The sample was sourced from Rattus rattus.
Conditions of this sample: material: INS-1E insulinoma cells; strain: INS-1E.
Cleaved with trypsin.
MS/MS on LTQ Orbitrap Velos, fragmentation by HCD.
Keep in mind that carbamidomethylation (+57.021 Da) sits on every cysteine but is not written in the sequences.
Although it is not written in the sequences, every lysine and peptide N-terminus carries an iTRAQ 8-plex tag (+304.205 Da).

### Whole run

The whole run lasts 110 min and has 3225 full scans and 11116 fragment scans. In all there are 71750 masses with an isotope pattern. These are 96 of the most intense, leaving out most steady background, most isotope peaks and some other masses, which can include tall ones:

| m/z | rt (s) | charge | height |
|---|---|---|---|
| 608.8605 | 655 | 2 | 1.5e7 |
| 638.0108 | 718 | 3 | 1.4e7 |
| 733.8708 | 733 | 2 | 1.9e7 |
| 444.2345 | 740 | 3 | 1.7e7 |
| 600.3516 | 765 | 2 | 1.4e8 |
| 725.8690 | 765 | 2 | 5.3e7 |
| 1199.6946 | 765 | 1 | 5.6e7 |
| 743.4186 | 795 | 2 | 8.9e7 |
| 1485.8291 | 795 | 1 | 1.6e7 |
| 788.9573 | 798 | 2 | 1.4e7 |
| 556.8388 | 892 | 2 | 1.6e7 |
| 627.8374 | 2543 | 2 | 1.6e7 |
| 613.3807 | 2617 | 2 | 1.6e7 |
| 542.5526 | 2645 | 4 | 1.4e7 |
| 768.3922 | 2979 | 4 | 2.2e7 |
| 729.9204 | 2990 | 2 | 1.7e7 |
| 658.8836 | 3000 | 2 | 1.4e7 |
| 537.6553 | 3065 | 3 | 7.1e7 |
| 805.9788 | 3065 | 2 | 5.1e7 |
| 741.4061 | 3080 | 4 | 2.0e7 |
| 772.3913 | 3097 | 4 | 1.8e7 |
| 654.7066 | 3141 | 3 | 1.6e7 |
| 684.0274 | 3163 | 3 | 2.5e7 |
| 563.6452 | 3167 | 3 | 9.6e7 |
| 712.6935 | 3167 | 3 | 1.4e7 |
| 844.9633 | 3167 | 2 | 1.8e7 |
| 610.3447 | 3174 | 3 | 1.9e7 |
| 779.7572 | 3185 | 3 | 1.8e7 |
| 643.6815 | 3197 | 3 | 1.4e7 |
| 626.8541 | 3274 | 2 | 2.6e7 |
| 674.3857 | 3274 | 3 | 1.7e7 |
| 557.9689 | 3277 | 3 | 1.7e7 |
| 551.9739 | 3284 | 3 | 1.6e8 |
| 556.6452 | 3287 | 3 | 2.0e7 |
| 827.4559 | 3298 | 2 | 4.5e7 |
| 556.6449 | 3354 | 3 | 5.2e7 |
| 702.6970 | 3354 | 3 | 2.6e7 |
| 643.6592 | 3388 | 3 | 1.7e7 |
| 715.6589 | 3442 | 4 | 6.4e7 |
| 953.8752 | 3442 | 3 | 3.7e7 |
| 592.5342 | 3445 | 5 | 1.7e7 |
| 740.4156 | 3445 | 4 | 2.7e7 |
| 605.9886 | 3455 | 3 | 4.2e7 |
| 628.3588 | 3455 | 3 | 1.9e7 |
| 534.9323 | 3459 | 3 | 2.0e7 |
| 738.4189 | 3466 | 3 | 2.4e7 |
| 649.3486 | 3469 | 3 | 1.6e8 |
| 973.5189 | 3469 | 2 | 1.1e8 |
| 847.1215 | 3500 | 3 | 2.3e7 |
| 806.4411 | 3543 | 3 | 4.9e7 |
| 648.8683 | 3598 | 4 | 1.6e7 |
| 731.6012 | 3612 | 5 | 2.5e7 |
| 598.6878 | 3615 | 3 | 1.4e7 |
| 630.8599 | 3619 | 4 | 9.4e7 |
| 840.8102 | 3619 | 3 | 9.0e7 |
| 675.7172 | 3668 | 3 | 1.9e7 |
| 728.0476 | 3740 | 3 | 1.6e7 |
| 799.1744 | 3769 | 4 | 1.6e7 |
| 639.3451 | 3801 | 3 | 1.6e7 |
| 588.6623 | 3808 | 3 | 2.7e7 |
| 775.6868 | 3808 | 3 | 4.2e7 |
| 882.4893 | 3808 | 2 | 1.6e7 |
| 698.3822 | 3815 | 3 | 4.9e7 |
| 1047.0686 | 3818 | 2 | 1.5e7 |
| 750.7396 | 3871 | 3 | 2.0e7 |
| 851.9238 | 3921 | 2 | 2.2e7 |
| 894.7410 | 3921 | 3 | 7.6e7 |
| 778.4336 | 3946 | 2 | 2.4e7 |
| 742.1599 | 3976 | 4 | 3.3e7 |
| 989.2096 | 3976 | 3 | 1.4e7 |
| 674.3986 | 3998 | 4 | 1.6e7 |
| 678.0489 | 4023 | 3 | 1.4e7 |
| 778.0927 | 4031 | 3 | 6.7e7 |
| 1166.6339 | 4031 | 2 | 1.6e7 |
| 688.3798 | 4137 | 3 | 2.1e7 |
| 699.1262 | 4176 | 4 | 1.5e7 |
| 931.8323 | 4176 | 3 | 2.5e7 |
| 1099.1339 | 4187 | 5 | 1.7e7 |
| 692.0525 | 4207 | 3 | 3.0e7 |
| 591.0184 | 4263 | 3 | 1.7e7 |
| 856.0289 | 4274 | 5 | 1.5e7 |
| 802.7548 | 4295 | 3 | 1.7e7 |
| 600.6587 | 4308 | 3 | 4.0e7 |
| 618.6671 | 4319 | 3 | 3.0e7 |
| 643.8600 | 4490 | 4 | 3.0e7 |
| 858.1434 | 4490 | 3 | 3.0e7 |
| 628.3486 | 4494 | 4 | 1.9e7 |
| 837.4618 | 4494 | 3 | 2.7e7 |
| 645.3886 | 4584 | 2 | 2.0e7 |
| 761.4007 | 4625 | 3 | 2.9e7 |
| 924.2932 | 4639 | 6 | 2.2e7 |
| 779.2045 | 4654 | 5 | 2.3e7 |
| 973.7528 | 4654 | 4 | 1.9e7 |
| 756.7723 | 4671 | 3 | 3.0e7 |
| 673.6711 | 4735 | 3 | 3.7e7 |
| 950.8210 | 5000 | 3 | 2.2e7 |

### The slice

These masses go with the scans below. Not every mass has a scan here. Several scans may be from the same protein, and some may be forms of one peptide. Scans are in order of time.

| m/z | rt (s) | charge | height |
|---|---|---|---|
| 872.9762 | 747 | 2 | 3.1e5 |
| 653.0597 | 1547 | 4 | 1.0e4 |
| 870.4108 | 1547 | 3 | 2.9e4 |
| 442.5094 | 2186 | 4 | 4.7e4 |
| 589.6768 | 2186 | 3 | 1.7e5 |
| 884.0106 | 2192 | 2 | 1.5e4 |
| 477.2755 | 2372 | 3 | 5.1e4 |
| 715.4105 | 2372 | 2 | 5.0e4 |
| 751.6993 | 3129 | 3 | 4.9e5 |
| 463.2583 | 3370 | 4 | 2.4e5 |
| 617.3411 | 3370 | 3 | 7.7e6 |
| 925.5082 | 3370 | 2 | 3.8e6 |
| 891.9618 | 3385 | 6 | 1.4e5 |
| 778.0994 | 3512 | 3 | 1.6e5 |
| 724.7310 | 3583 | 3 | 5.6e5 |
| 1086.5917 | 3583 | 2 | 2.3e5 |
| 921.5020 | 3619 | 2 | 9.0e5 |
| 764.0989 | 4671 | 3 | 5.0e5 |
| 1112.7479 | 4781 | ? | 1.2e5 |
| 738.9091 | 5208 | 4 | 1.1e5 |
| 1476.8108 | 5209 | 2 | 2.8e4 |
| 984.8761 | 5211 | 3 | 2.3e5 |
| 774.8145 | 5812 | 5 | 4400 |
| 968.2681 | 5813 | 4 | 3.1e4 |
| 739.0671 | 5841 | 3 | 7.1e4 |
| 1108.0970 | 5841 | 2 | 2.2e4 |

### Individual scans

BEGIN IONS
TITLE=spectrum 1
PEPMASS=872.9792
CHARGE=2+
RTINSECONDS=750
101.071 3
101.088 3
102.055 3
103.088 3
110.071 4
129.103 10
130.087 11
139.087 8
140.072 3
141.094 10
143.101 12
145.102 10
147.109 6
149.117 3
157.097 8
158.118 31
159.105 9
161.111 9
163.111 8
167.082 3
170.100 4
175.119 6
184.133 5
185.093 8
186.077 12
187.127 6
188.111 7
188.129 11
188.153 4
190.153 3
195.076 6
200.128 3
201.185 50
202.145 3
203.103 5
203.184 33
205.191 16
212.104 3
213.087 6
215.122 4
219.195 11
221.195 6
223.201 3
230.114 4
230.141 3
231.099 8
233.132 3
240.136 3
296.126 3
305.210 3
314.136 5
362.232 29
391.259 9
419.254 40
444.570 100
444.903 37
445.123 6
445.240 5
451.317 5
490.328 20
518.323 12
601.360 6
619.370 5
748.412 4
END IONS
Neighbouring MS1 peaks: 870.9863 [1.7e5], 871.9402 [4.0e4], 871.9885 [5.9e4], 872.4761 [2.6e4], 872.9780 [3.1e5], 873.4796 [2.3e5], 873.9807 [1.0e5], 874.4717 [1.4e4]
Assigned peaks: 451.317: y1; 362.232: b1; 419.254: b2; 518.323: b3; 619.370: b4; 748.412: b5; 601.360: b4-H2O; 391.259: a2; 490.328: a3; 101.071: Imm-Q; 102.055: Imm-E; 305.210: whole tag
Assignment: GGVTETTQTDK (prob. 0.99)
Source protein: BAG family molecular chaperone regulator 3 (Bag3, A6IA08, Rattus norvegicus)

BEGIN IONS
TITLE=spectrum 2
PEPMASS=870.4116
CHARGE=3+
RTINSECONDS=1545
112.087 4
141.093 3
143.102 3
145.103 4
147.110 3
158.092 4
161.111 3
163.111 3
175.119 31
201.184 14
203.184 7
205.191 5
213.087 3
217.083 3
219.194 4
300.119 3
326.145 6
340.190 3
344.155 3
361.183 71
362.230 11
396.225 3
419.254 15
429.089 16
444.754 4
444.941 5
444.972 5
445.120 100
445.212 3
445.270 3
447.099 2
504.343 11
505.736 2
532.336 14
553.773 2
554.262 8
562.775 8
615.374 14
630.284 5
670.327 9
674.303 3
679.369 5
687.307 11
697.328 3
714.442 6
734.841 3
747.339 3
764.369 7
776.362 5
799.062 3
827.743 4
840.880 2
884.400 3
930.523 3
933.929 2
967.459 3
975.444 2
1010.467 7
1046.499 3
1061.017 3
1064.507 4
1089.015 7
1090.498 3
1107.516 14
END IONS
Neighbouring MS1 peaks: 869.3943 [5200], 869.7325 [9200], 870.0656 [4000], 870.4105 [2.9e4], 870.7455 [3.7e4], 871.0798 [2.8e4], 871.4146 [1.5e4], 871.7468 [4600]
Assigned peaks: 175.119: y1; 361.183: y3; 630.284: y6; 687.307: y7; 344.155: y7++; 562.775: y11++; 670.327: y13++; 734.841: y14++; 362.230: b1; 419.254: b2; 532.336: b3; 679.369: b4; 158.092: y1-NH3; 1010.467: y10-NH3; 505.736: y10-NH3++; 1107.516: y11-NH3; 553.773: y11-H2O++; 554.262: y11-NH3++; 615.374: b4-CH4SO; 714.442: b5-CH4SO; 930.523: b7-CH4SO; 504.343: a3; 217.083: internal SE; 112.087: Imm-R-NH3
Assignment: GGLM(ox)VSEM(ox)ESQPPSRGPGDGER (prob. 0.99)
Source protein: Pre-mRNA processing factor 40 homolog A (Prpf40a, A0A8I5ZVY5, Rattus norvegicus)

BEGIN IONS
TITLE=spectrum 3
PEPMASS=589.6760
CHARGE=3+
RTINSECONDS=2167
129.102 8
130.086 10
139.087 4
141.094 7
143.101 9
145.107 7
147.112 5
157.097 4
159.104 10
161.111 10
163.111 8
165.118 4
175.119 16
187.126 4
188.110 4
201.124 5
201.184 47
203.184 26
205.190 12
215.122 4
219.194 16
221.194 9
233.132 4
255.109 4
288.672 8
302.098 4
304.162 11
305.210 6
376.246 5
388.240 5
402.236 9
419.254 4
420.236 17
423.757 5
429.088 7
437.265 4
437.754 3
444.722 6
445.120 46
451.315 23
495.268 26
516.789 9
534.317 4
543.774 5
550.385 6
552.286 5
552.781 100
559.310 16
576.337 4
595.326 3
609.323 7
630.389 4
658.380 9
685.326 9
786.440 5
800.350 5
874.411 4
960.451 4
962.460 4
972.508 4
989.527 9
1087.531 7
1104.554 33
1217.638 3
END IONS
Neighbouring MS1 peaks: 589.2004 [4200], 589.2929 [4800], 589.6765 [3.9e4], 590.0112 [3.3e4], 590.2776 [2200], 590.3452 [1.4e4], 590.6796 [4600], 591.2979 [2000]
Assigned peaks: 451.315: y1; 550.385: y2; 420.236: b1; 576.337: b2; 288.672: b2++; 402.236: b4++; 437.754: b5++; 989.527: b6; 495.268: b6++; 1104.554: b7; 552.781: b7++; 1217.638: b8; 609.323: b8++; 559.310: b2-NH3; 658.380: b3-NH3; 786.440: b4-NH3; 972.508: b6-NH3; 1087.531: b7-NH3; 543.774: b7-H2O++; 302.098: internal ADD; 305.210: whole tag
Assignment: DRVQADDLVK (prob. 0.99)
Source protein: Prolyl 3-hydroxylase 1 (P3h1, Q9R1J8, Rattus norvegicus)

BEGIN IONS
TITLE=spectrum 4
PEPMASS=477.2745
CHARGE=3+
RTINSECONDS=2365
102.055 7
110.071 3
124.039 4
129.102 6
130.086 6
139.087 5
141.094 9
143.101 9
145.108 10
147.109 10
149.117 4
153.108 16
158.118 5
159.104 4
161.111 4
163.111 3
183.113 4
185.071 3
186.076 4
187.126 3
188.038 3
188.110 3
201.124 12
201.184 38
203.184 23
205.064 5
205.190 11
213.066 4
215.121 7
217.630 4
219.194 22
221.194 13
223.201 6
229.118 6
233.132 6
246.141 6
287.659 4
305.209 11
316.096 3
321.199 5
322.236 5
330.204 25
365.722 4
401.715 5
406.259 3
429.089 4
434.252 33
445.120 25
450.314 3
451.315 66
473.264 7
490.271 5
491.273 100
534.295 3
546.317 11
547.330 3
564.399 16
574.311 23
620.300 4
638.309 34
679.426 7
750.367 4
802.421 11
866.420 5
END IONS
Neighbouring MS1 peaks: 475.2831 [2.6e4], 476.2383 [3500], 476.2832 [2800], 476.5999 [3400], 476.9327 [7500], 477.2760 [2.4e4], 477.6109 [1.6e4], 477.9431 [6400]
Assigned peaks: 451.315: y1; 564.399: y2; 679.426: y3; 434.252: b1; 491.273: b2; 638.309: b3; 866.420: b5; 490.271: y6-NH3++; 473.264: b2-H2O; 574.311: b3-CH4SO; 620.300: b3-H2O; 802.421: b5-CH4SO; 406.259: a1; 102.055: Imm-E; 305.209: whole tag
Assignment: EGM(ox)IDIK (prob. 0.99)
Source protein: a variant or close relative of Ras-related protein Rab-6A (Rab6a, Q9WVB1, Rattus norvegicus)

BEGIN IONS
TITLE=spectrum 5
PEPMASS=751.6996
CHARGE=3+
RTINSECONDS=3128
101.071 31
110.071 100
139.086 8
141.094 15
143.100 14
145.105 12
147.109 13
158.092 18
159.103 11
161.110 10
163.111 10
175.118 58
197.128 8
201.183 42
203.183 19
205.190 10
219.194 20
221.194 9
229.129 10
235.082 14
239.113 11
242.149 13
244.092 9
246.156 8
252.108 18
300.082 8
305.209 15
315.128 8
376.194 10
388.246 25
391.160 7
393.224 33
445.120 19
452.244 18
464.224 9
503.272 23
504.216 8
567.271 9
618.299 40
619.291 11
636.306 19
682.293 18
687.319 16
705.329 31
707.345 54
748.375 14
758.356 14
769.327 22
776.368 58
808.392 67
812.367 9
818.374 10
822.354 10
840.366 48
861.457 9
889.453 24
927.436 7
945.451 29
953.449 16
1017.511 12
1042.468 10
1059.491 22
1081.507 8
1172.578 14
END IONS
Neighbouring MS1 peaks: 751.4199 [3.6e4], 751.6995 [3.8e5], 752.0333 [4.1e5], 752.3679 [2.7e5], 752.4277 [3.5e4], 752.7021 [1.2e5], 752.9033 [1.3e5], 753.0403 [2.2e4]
Assigned peaks: 175.118: y1; 246.156: y2; 393.224: y3; 636.306: y5; 707.345: y6; 808.392: y7; 945.451: y8; 1059.491: y9; 1172.578: y10; 452.244: b1; 567.271: b2; 682.293: b3; 769.327: b4; 840.366: b5; 953.449: b6; 1081.507: b7; 158.092: y1-NH3; 229.129: y2-NH3; 376.194: y3-NH3; 618.299: y5-H2O; 927.436: y8-H2O; 464.224: y8-H2O++; 1042.468: y9-NH3; 503.272: b2-CH4SO; 705.329: b4-CH4SO; 776.368: b5-CH4SO; 822.354: b5-H2O; 889.453: b6-CH4SO; 1017.511: b7-CH4SO; 812.367: a5; 239.113: internal HT; 242.149: internal LQ; 244.092: internal NE; 252.108: internal NH; 315.128: internal ANE; 391.160: internal NEF; 101.071: Imm-Q; 110.071: Imm-H; 305.209: whole tag
Assignment: M(ox)DDSALQLNHTANEFAR (prob. 0.99)
Source protein: Sorting nexin (Snx18, D3ZZ38, Rattus norvegicus)

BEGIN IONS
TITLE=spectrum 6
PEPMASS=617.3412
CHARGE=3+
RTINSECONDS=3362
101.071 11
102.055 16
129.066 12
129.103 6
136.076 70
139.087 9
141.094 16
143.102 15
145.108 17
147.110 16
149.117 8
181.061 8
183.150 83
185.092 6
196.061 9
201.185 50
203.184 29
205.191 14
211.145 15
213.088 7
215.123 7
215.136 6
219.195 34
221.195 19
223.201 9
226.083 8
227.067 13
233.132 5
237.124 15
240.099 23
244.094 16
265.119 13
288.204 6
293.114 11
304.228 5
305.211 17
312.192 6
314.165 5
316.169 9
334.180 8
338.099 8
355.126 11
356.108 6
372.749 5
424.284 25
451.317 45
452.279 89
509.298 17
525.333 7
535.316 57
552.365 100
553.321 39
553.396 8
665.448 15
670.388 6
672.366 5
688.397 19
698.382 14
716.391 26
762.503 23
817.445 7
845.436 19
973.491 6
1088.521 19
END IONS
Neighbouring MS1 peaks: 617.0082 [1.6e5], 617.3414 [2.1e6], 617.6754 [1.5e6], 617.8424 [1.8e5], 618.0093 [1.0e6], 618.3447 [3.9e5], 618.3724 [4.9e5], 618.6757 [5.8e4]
Assigned peaks: 451.317: y1; 552.365: y2; 665.448: y3; 762.503: y4; 452.279: b1; 716.391: b3; 845.436: b4; 973.491: b5; 1088.521: b6; 372.749: y4-H2O++; 535.316: b2-H2O; 698.382: b3-H2O; 424.284: a1; 525.333: a2; 688.397: a3; 817.445: a4; 183.150: internal PI-CO; 185.092: internal DP-CO; 211.145: internal PI; 213.088: internal DP; 215.136: internal IT; 237.124: internal TY-CO; 244.094: internal QD; 265.119: internal TY; 293.114: internal YE; 312.192: internal PIT; 101.071: Imm-Q; 102.055: Imm-E; 136.076: Imm-Y; 305.211: whole tag
Assignment: FTYEQDPITK (prob. 0.99)
Source protein: Signal transducer and activator of transcription 1 (Stat1, A0A0G2JX93, Rattus norvegicus)

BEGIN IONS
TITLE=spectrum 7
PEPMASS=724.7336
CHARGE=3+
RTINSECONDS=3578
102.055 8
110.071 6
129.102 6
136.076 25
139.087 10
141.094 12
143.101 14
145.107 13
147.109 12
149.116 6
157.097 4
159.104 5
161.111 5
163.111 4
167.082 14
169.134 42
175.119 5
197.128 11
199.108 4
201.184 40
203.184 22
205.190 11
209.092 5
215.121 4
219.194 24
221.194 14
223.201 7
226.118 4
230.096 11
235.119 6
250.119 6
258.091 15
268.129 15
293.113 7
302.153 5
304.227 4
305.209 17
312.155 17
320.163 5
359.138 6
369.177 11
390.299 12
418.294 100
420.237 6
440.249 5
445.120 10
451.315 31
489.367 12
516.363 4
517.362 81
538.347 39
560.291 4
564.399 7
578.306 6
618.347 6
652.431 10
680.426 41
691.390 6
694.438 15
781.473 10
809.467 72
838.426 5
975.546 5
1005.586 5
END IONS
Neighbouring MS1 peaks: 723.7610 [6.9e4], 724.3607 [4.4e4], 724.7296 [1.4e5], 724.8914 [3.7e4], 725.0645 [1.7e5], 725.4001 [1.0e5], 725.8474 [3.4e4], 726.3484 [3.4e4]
Assigned peaks: 451.315: y1; 538.347: y2; 694.438: y4; 1005.586: y7; 418.294: b1; 517.362: b2; 680.426: b3; 809.467: b4; 390.299: a1; 489.367: a2; 652.431: a3; 781.473: a4; 129.102: internal GV-CO; 157.097: internal GV; 169.134: internal PV-CO; 197.128: internal PV; 199.108: internal TP; 230.096: internal PC-CO; 258.091: internal PC; 293.113: internal YE; 312.155: internal PVD; 359.138: internal PCT; 369.177: internal PVDG; 102.055: Imm-E; 136.076: Imm-Y; 305.209: whole tag
Assignment: LVYEPCTPVDGVSK (prob. 0.99)
Source protein: Sidekick cell adhesion molecule 2 (Sdk2, A0A0G2K999, Rattus norvegicus)

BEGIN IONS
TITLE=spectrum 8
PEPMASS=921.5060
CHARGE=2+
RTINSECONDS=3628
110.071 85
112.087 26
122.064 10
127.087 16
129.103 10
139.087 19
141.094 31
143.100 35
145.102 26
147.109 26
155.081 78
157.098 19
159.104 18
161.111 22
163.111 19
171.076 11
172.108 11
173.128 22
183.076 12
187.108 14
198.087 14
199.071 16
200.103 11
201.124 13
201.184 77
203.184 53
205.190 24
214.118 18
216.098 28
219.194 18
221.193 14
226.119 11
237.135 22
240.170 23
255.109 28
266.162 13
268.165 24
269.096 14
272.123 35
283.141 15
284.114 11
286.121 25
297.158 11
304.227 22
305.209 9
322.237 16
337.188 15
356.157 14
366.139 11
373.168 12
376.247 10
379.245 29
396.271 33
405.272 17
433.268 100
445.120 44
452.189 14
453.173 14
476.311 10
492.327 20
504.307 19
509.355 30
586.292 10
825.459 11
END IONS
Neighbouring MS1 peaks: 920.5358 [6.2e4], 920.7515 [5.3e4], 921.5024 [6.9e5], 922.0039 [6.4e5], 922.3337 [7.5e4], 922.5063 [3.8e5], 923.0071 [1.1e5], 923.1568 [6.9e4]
Assigned peaks: no ion series assigned
Assignment: unknown

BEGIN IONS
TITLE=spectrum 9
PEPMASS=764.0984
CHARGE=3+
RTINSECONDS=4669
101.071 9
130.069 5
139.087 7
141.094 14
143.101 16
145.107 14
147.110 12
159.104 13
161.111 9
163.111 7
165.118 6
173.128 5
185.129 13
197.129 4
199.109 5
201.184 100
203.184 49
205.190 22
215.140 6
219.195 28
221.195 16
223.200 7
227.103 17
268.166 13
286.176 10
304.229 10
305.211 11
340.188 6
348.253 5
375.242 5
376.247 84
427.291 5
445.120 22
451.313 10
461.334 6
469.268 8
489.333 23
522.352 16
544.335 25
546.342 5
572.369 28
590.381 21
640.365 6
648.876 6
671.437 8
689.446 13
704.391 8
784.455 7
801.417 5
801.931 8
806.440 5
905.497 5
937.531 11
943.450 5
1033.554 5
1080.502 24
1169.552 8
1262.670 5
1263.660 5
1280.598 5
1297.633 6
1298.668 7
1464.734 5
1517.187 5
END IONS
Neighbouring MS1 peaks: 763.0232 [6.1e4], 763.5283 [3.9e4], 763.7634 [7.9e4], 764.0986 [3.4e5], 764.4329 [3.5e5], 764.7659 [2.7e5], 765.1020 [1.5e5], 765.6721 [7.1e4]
Assigned peaks: no ion series assigned
Assignment: no reliable match

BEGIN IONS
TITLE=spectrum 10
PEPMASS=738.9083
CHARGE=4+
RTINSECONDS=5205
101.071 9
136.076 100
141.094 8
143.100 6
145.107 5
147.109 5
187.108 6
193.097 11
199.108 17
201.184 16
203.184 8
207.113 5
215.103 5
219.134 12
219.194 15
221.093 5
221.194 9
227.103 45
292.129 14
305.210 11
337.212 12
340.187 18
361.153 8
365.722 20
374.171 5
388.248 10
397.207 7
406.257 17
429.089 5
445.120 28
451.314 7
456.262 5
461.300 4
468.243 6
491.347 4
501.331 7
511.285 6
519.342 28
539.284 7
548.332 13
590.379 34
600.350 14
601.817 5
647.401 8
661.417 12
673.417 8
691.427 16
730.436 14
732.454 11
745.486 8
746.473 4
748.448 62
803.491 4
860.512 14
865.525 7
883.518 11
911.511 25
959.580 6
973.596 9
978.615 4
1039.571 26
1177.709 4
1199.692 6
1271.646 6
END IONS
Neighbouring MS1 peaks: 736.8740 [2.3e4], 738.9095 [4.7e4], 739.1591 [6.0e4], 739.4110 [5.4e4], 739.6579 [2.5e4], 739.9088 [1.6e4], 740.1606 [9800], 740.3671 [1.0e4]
Assigned peaks: 219.134: y2; 865.525: y5; 978.615: y6; 1177.709: y9; 406.257: b1; 519.342: b2; 590.379: b3; 691.427: b4; 748.448: b5; 911.511: b6; 1039.571: b7; 501.331: b2-H2O; 673.417: b4-H2O; 730.436: b5-H2O; 1271.646: b9-H2O; 491.347: a2; 883.518: a6; 187.108: internal DV-CO; 193.097: internal GY-CO; 199.108: internal PE-CO; 215.103: internal DV; 221.093: internal GY; 227.103: internal PE; 292.129: internal YQ; 340.187: internal PEL; 374.171: internal FPE; 397.207: internal PELG; 468.243: internal PELGA; 539.284: internal PELGAA; 548.332: internal KD; 647.401: internal KDV; 661.417: internal LKD; 732.454: internal ALKD; 746.473: internal KDVV; 101.071: Imm-Q; 136.076: Imm-Y; 305.210: whole tag
Assignment: TLATGYQYSFPELGAALKDVVT (prob. 0.99)
Source protein: Short chain dehydrogenase/reductase family 39U, member 1 (Sdr39u1, A0A8I6AMY4, Rattus norvegicus)

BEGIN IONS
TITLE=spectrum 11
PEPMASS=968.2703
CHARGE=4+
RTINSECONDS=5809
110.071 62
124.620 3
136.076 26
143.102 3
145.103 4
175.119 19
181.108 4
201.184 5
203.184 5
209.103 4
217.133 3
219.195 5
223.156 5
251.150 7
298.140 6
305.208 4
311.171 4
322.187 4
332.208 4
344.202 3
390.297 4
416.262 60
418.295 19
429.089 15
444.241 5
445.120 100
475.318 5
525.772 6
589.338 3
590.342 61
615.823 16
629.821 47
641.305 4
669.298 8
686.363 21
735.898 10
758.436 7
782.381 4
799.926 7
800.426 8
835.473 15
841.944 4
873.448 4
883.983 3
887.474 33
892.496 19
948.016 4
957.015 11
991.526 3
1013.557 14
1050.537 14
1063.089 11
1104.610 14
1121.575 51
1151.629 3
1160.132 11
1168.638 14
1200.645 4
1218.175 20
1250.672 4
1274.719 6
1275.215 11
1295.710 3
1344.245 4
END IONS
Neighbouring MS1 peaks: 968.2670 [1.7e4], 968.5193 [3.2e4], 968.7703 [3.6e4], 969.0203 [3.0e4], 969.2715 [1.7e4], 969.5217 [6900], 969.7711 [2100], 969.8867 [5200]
Assigned peaks: 175.119: y1; 416.262: y4; 835.473: y15++; 892.496: y16++; 957.015: y17++; 1013.557: y18++; 1063.089: y19++; 1200.645: y21++; 418.295: b1; 475.318: b2; 590.342: b3; 758.436: b5; 887.474: b6; 1050.537: b7; 1121.575: b8; 629.821: b9++; 686.363: b10++; 735.898: b11++; 799.926: b12++; 873.448: b13++; 1295.710: y12-NH3; 883.983: y16-NH3++; 948.016: y17-H2O++; 1168.638: y21-CH4SO++; 390.297: a1; 181.108: internal AH-CO; 209.103: internal AH; 223.156: internal HL-CO; 251.150: internal HL; 298.140: internal PAE; 322.187: internal AHL; 669.298: internal PAEYAH; 110.071: Imm-H; 136.076: Imm-Y; 305.208: whole tag; 800.426: b12++ isotope
Assignment: LGDPAEYAHLVQM(ox)VIENPFLNGEVIRLDGAIR (prob. 0.99)
Source protein: 3-hydroxyacyl-CoA dehydrogenase type-2 (Hsd17b10, O70351, Rattus norvegicus)

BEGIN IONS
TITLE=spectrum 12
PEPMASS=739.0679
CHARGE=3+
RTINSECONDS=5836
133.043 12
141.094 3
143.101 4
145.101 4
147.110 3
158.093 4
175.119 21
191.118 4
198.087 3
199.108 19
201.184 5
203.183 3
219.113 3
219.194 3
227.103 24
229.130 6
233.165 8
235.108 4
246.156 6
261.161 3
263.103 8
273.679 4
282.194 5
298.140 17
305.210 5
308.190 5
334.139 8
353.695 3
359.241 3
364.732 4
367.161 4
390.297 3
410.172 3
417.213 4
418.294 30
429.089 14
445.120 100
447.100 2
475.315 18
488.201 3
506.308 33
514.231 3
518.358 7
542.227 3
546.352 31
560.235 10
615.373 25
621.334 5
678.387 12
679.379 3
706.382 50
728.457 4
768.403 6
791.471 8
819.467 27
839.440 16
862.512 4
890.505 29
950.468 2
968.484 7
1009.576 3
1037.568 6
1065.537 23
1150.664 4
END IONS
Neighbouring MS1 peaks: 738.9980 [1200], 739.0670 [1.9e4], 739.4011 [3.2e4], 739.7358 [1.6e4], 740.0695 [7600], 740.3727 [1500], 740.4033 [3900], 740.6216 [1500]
Assigned peaks: 175.119: y1; 246.156: y2; 359.241: y3; 506.308: y4; 621.334: y5; 768.403: y6; 839.440: y7; 968.484: y8; 1065.537: y9; 418.294: b1; 475.315: b2; 546.352: b3; 706.382: b4; 819.467: b5; 890.505: b6; 1037.568: b7; 1150.664: b8; 158.093: y1-NH3; 229.130: y2-NH3; 950.468: y8-H2O; 390.297: a1; 518.358: a3; 678.387: a4; 791.471: a5; 862.512: a6; 1009.576: a7; 191.118: internal AF-CO; 199.108: internal PE-CO; 219.113: internal AF; 227.103: internal PE; 233.165: internal FL-CO; 235.108: internal FD-CO; 261.161: internal FL; 263.103: internal FD; 298.140: internal PEA; 334.139: internal AFD; 410.172: internal FDF; 560.235: internal PEAFD; 133.043: Imm-C(cam); 305.210: whole tag; 679.379: a4 isotope
Assignment: LGACLAFLPEAFDFIAR (prob. 0.99)
Source protein: Deaminated glutathione amidase (Nit1, Q7TQ94, Rattus norvegicus)

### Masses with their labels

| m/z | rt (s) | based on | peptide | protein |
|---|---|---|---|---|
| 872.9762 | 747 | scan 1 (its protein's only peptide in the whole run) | GGVTETTQTDK | Bag3 (rests on one peptide) |
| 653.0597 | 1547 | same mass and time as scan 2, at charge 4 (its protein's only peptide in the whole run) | GGLM(ox)VSEM(ox)ESQPPSRGPGDGER | Prpf40a (rests on one peptide) |
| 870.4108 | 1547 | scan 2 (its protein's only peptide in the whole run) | GGLM(ox)VSEM(ox)ESQPPSRGPGDGER | Prpf40a (rests on one peptide) |
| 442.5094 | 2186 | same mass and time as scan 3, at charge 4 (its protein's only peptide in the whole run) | DRVQADDLVK | P3h1 (rests on one peptide) |
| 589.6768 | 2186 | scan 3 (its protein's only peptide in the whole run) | DRVQADDLVK | P3h1 (rests on one peptide) |
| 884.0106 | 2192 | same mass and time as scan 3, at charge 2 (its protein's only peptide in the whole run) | DRVQADDLVK | P3h1 (rests on one peptide) |
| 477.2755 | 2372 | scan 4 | EGM(ox)IDIK | a variant or close relative of Rab6a |
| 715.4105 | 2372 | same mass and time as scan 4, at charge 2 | EGM(ox)IDIK | a variant or close relative of Rab6a |
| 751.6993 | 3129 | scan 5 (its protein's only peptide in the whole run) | M(ox)DDSALQLNHTANEFAR | Snx18 (rests on one peptide) |
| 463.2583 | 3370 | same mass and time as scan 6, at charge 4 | FTYEQDPITK | Stat1 |
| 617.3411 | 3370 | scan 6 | FTYEQDPITK | Stat1 |
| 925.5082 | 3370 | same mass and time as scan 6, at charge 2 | FTYEQDPITK | Stat1 |
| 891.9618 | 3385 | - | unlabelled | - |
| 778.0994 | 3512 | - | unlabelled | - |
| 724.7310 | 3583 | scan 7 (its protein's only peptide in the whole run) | LVYEPCTPVDGVSK | Sdk2 (rests on one peptide) |
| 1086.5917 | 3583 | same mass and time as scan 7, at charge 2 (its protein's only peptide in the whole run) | LVYEPCTPVDGVSK | Sdk2 (rests on one peptide) |
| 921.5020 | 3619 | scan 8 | unlabelled | - |
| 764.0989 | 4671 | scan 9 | unlabelled | - |
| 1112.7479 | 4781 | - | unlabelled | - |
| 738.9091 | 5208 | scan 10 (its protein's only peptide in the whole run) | TLATGYQYSFPELGAALKDVVT | Sdr39u1 (rests on one peptide) |
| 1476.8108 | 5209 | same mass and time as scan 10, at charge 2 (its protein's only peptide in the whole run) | TLATGYQYSFPELGAALKDVVT | Sdr39u1 (rests on one peptide) |
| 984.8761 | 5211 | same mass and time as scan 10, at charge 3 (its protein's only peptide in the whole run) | TLATGYQYSFPELGAALKDVVT | Sdr39u1 (rests on one peptide) |
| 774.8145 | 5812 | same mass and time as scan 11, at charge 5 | LGDPAEYAHLVQM(ox)VIENPFLNGEVIRLDGAIR | Hsd17b10 |
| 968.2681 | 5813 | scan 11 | LGDPAEYAHLVQM(ox)VIENPFLNGEVIRLDGAIR | Hsd17b10 |
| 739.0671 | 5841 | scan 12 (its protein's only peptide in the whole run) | LGACLAFLPEAFDFIAR | Nit1 (rests on one peptide) |
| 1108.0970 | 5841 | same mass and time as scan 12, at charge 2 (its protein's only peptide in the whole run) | LGACLAFLPEAFDFIAR | Nit1 (rests on one peptide) |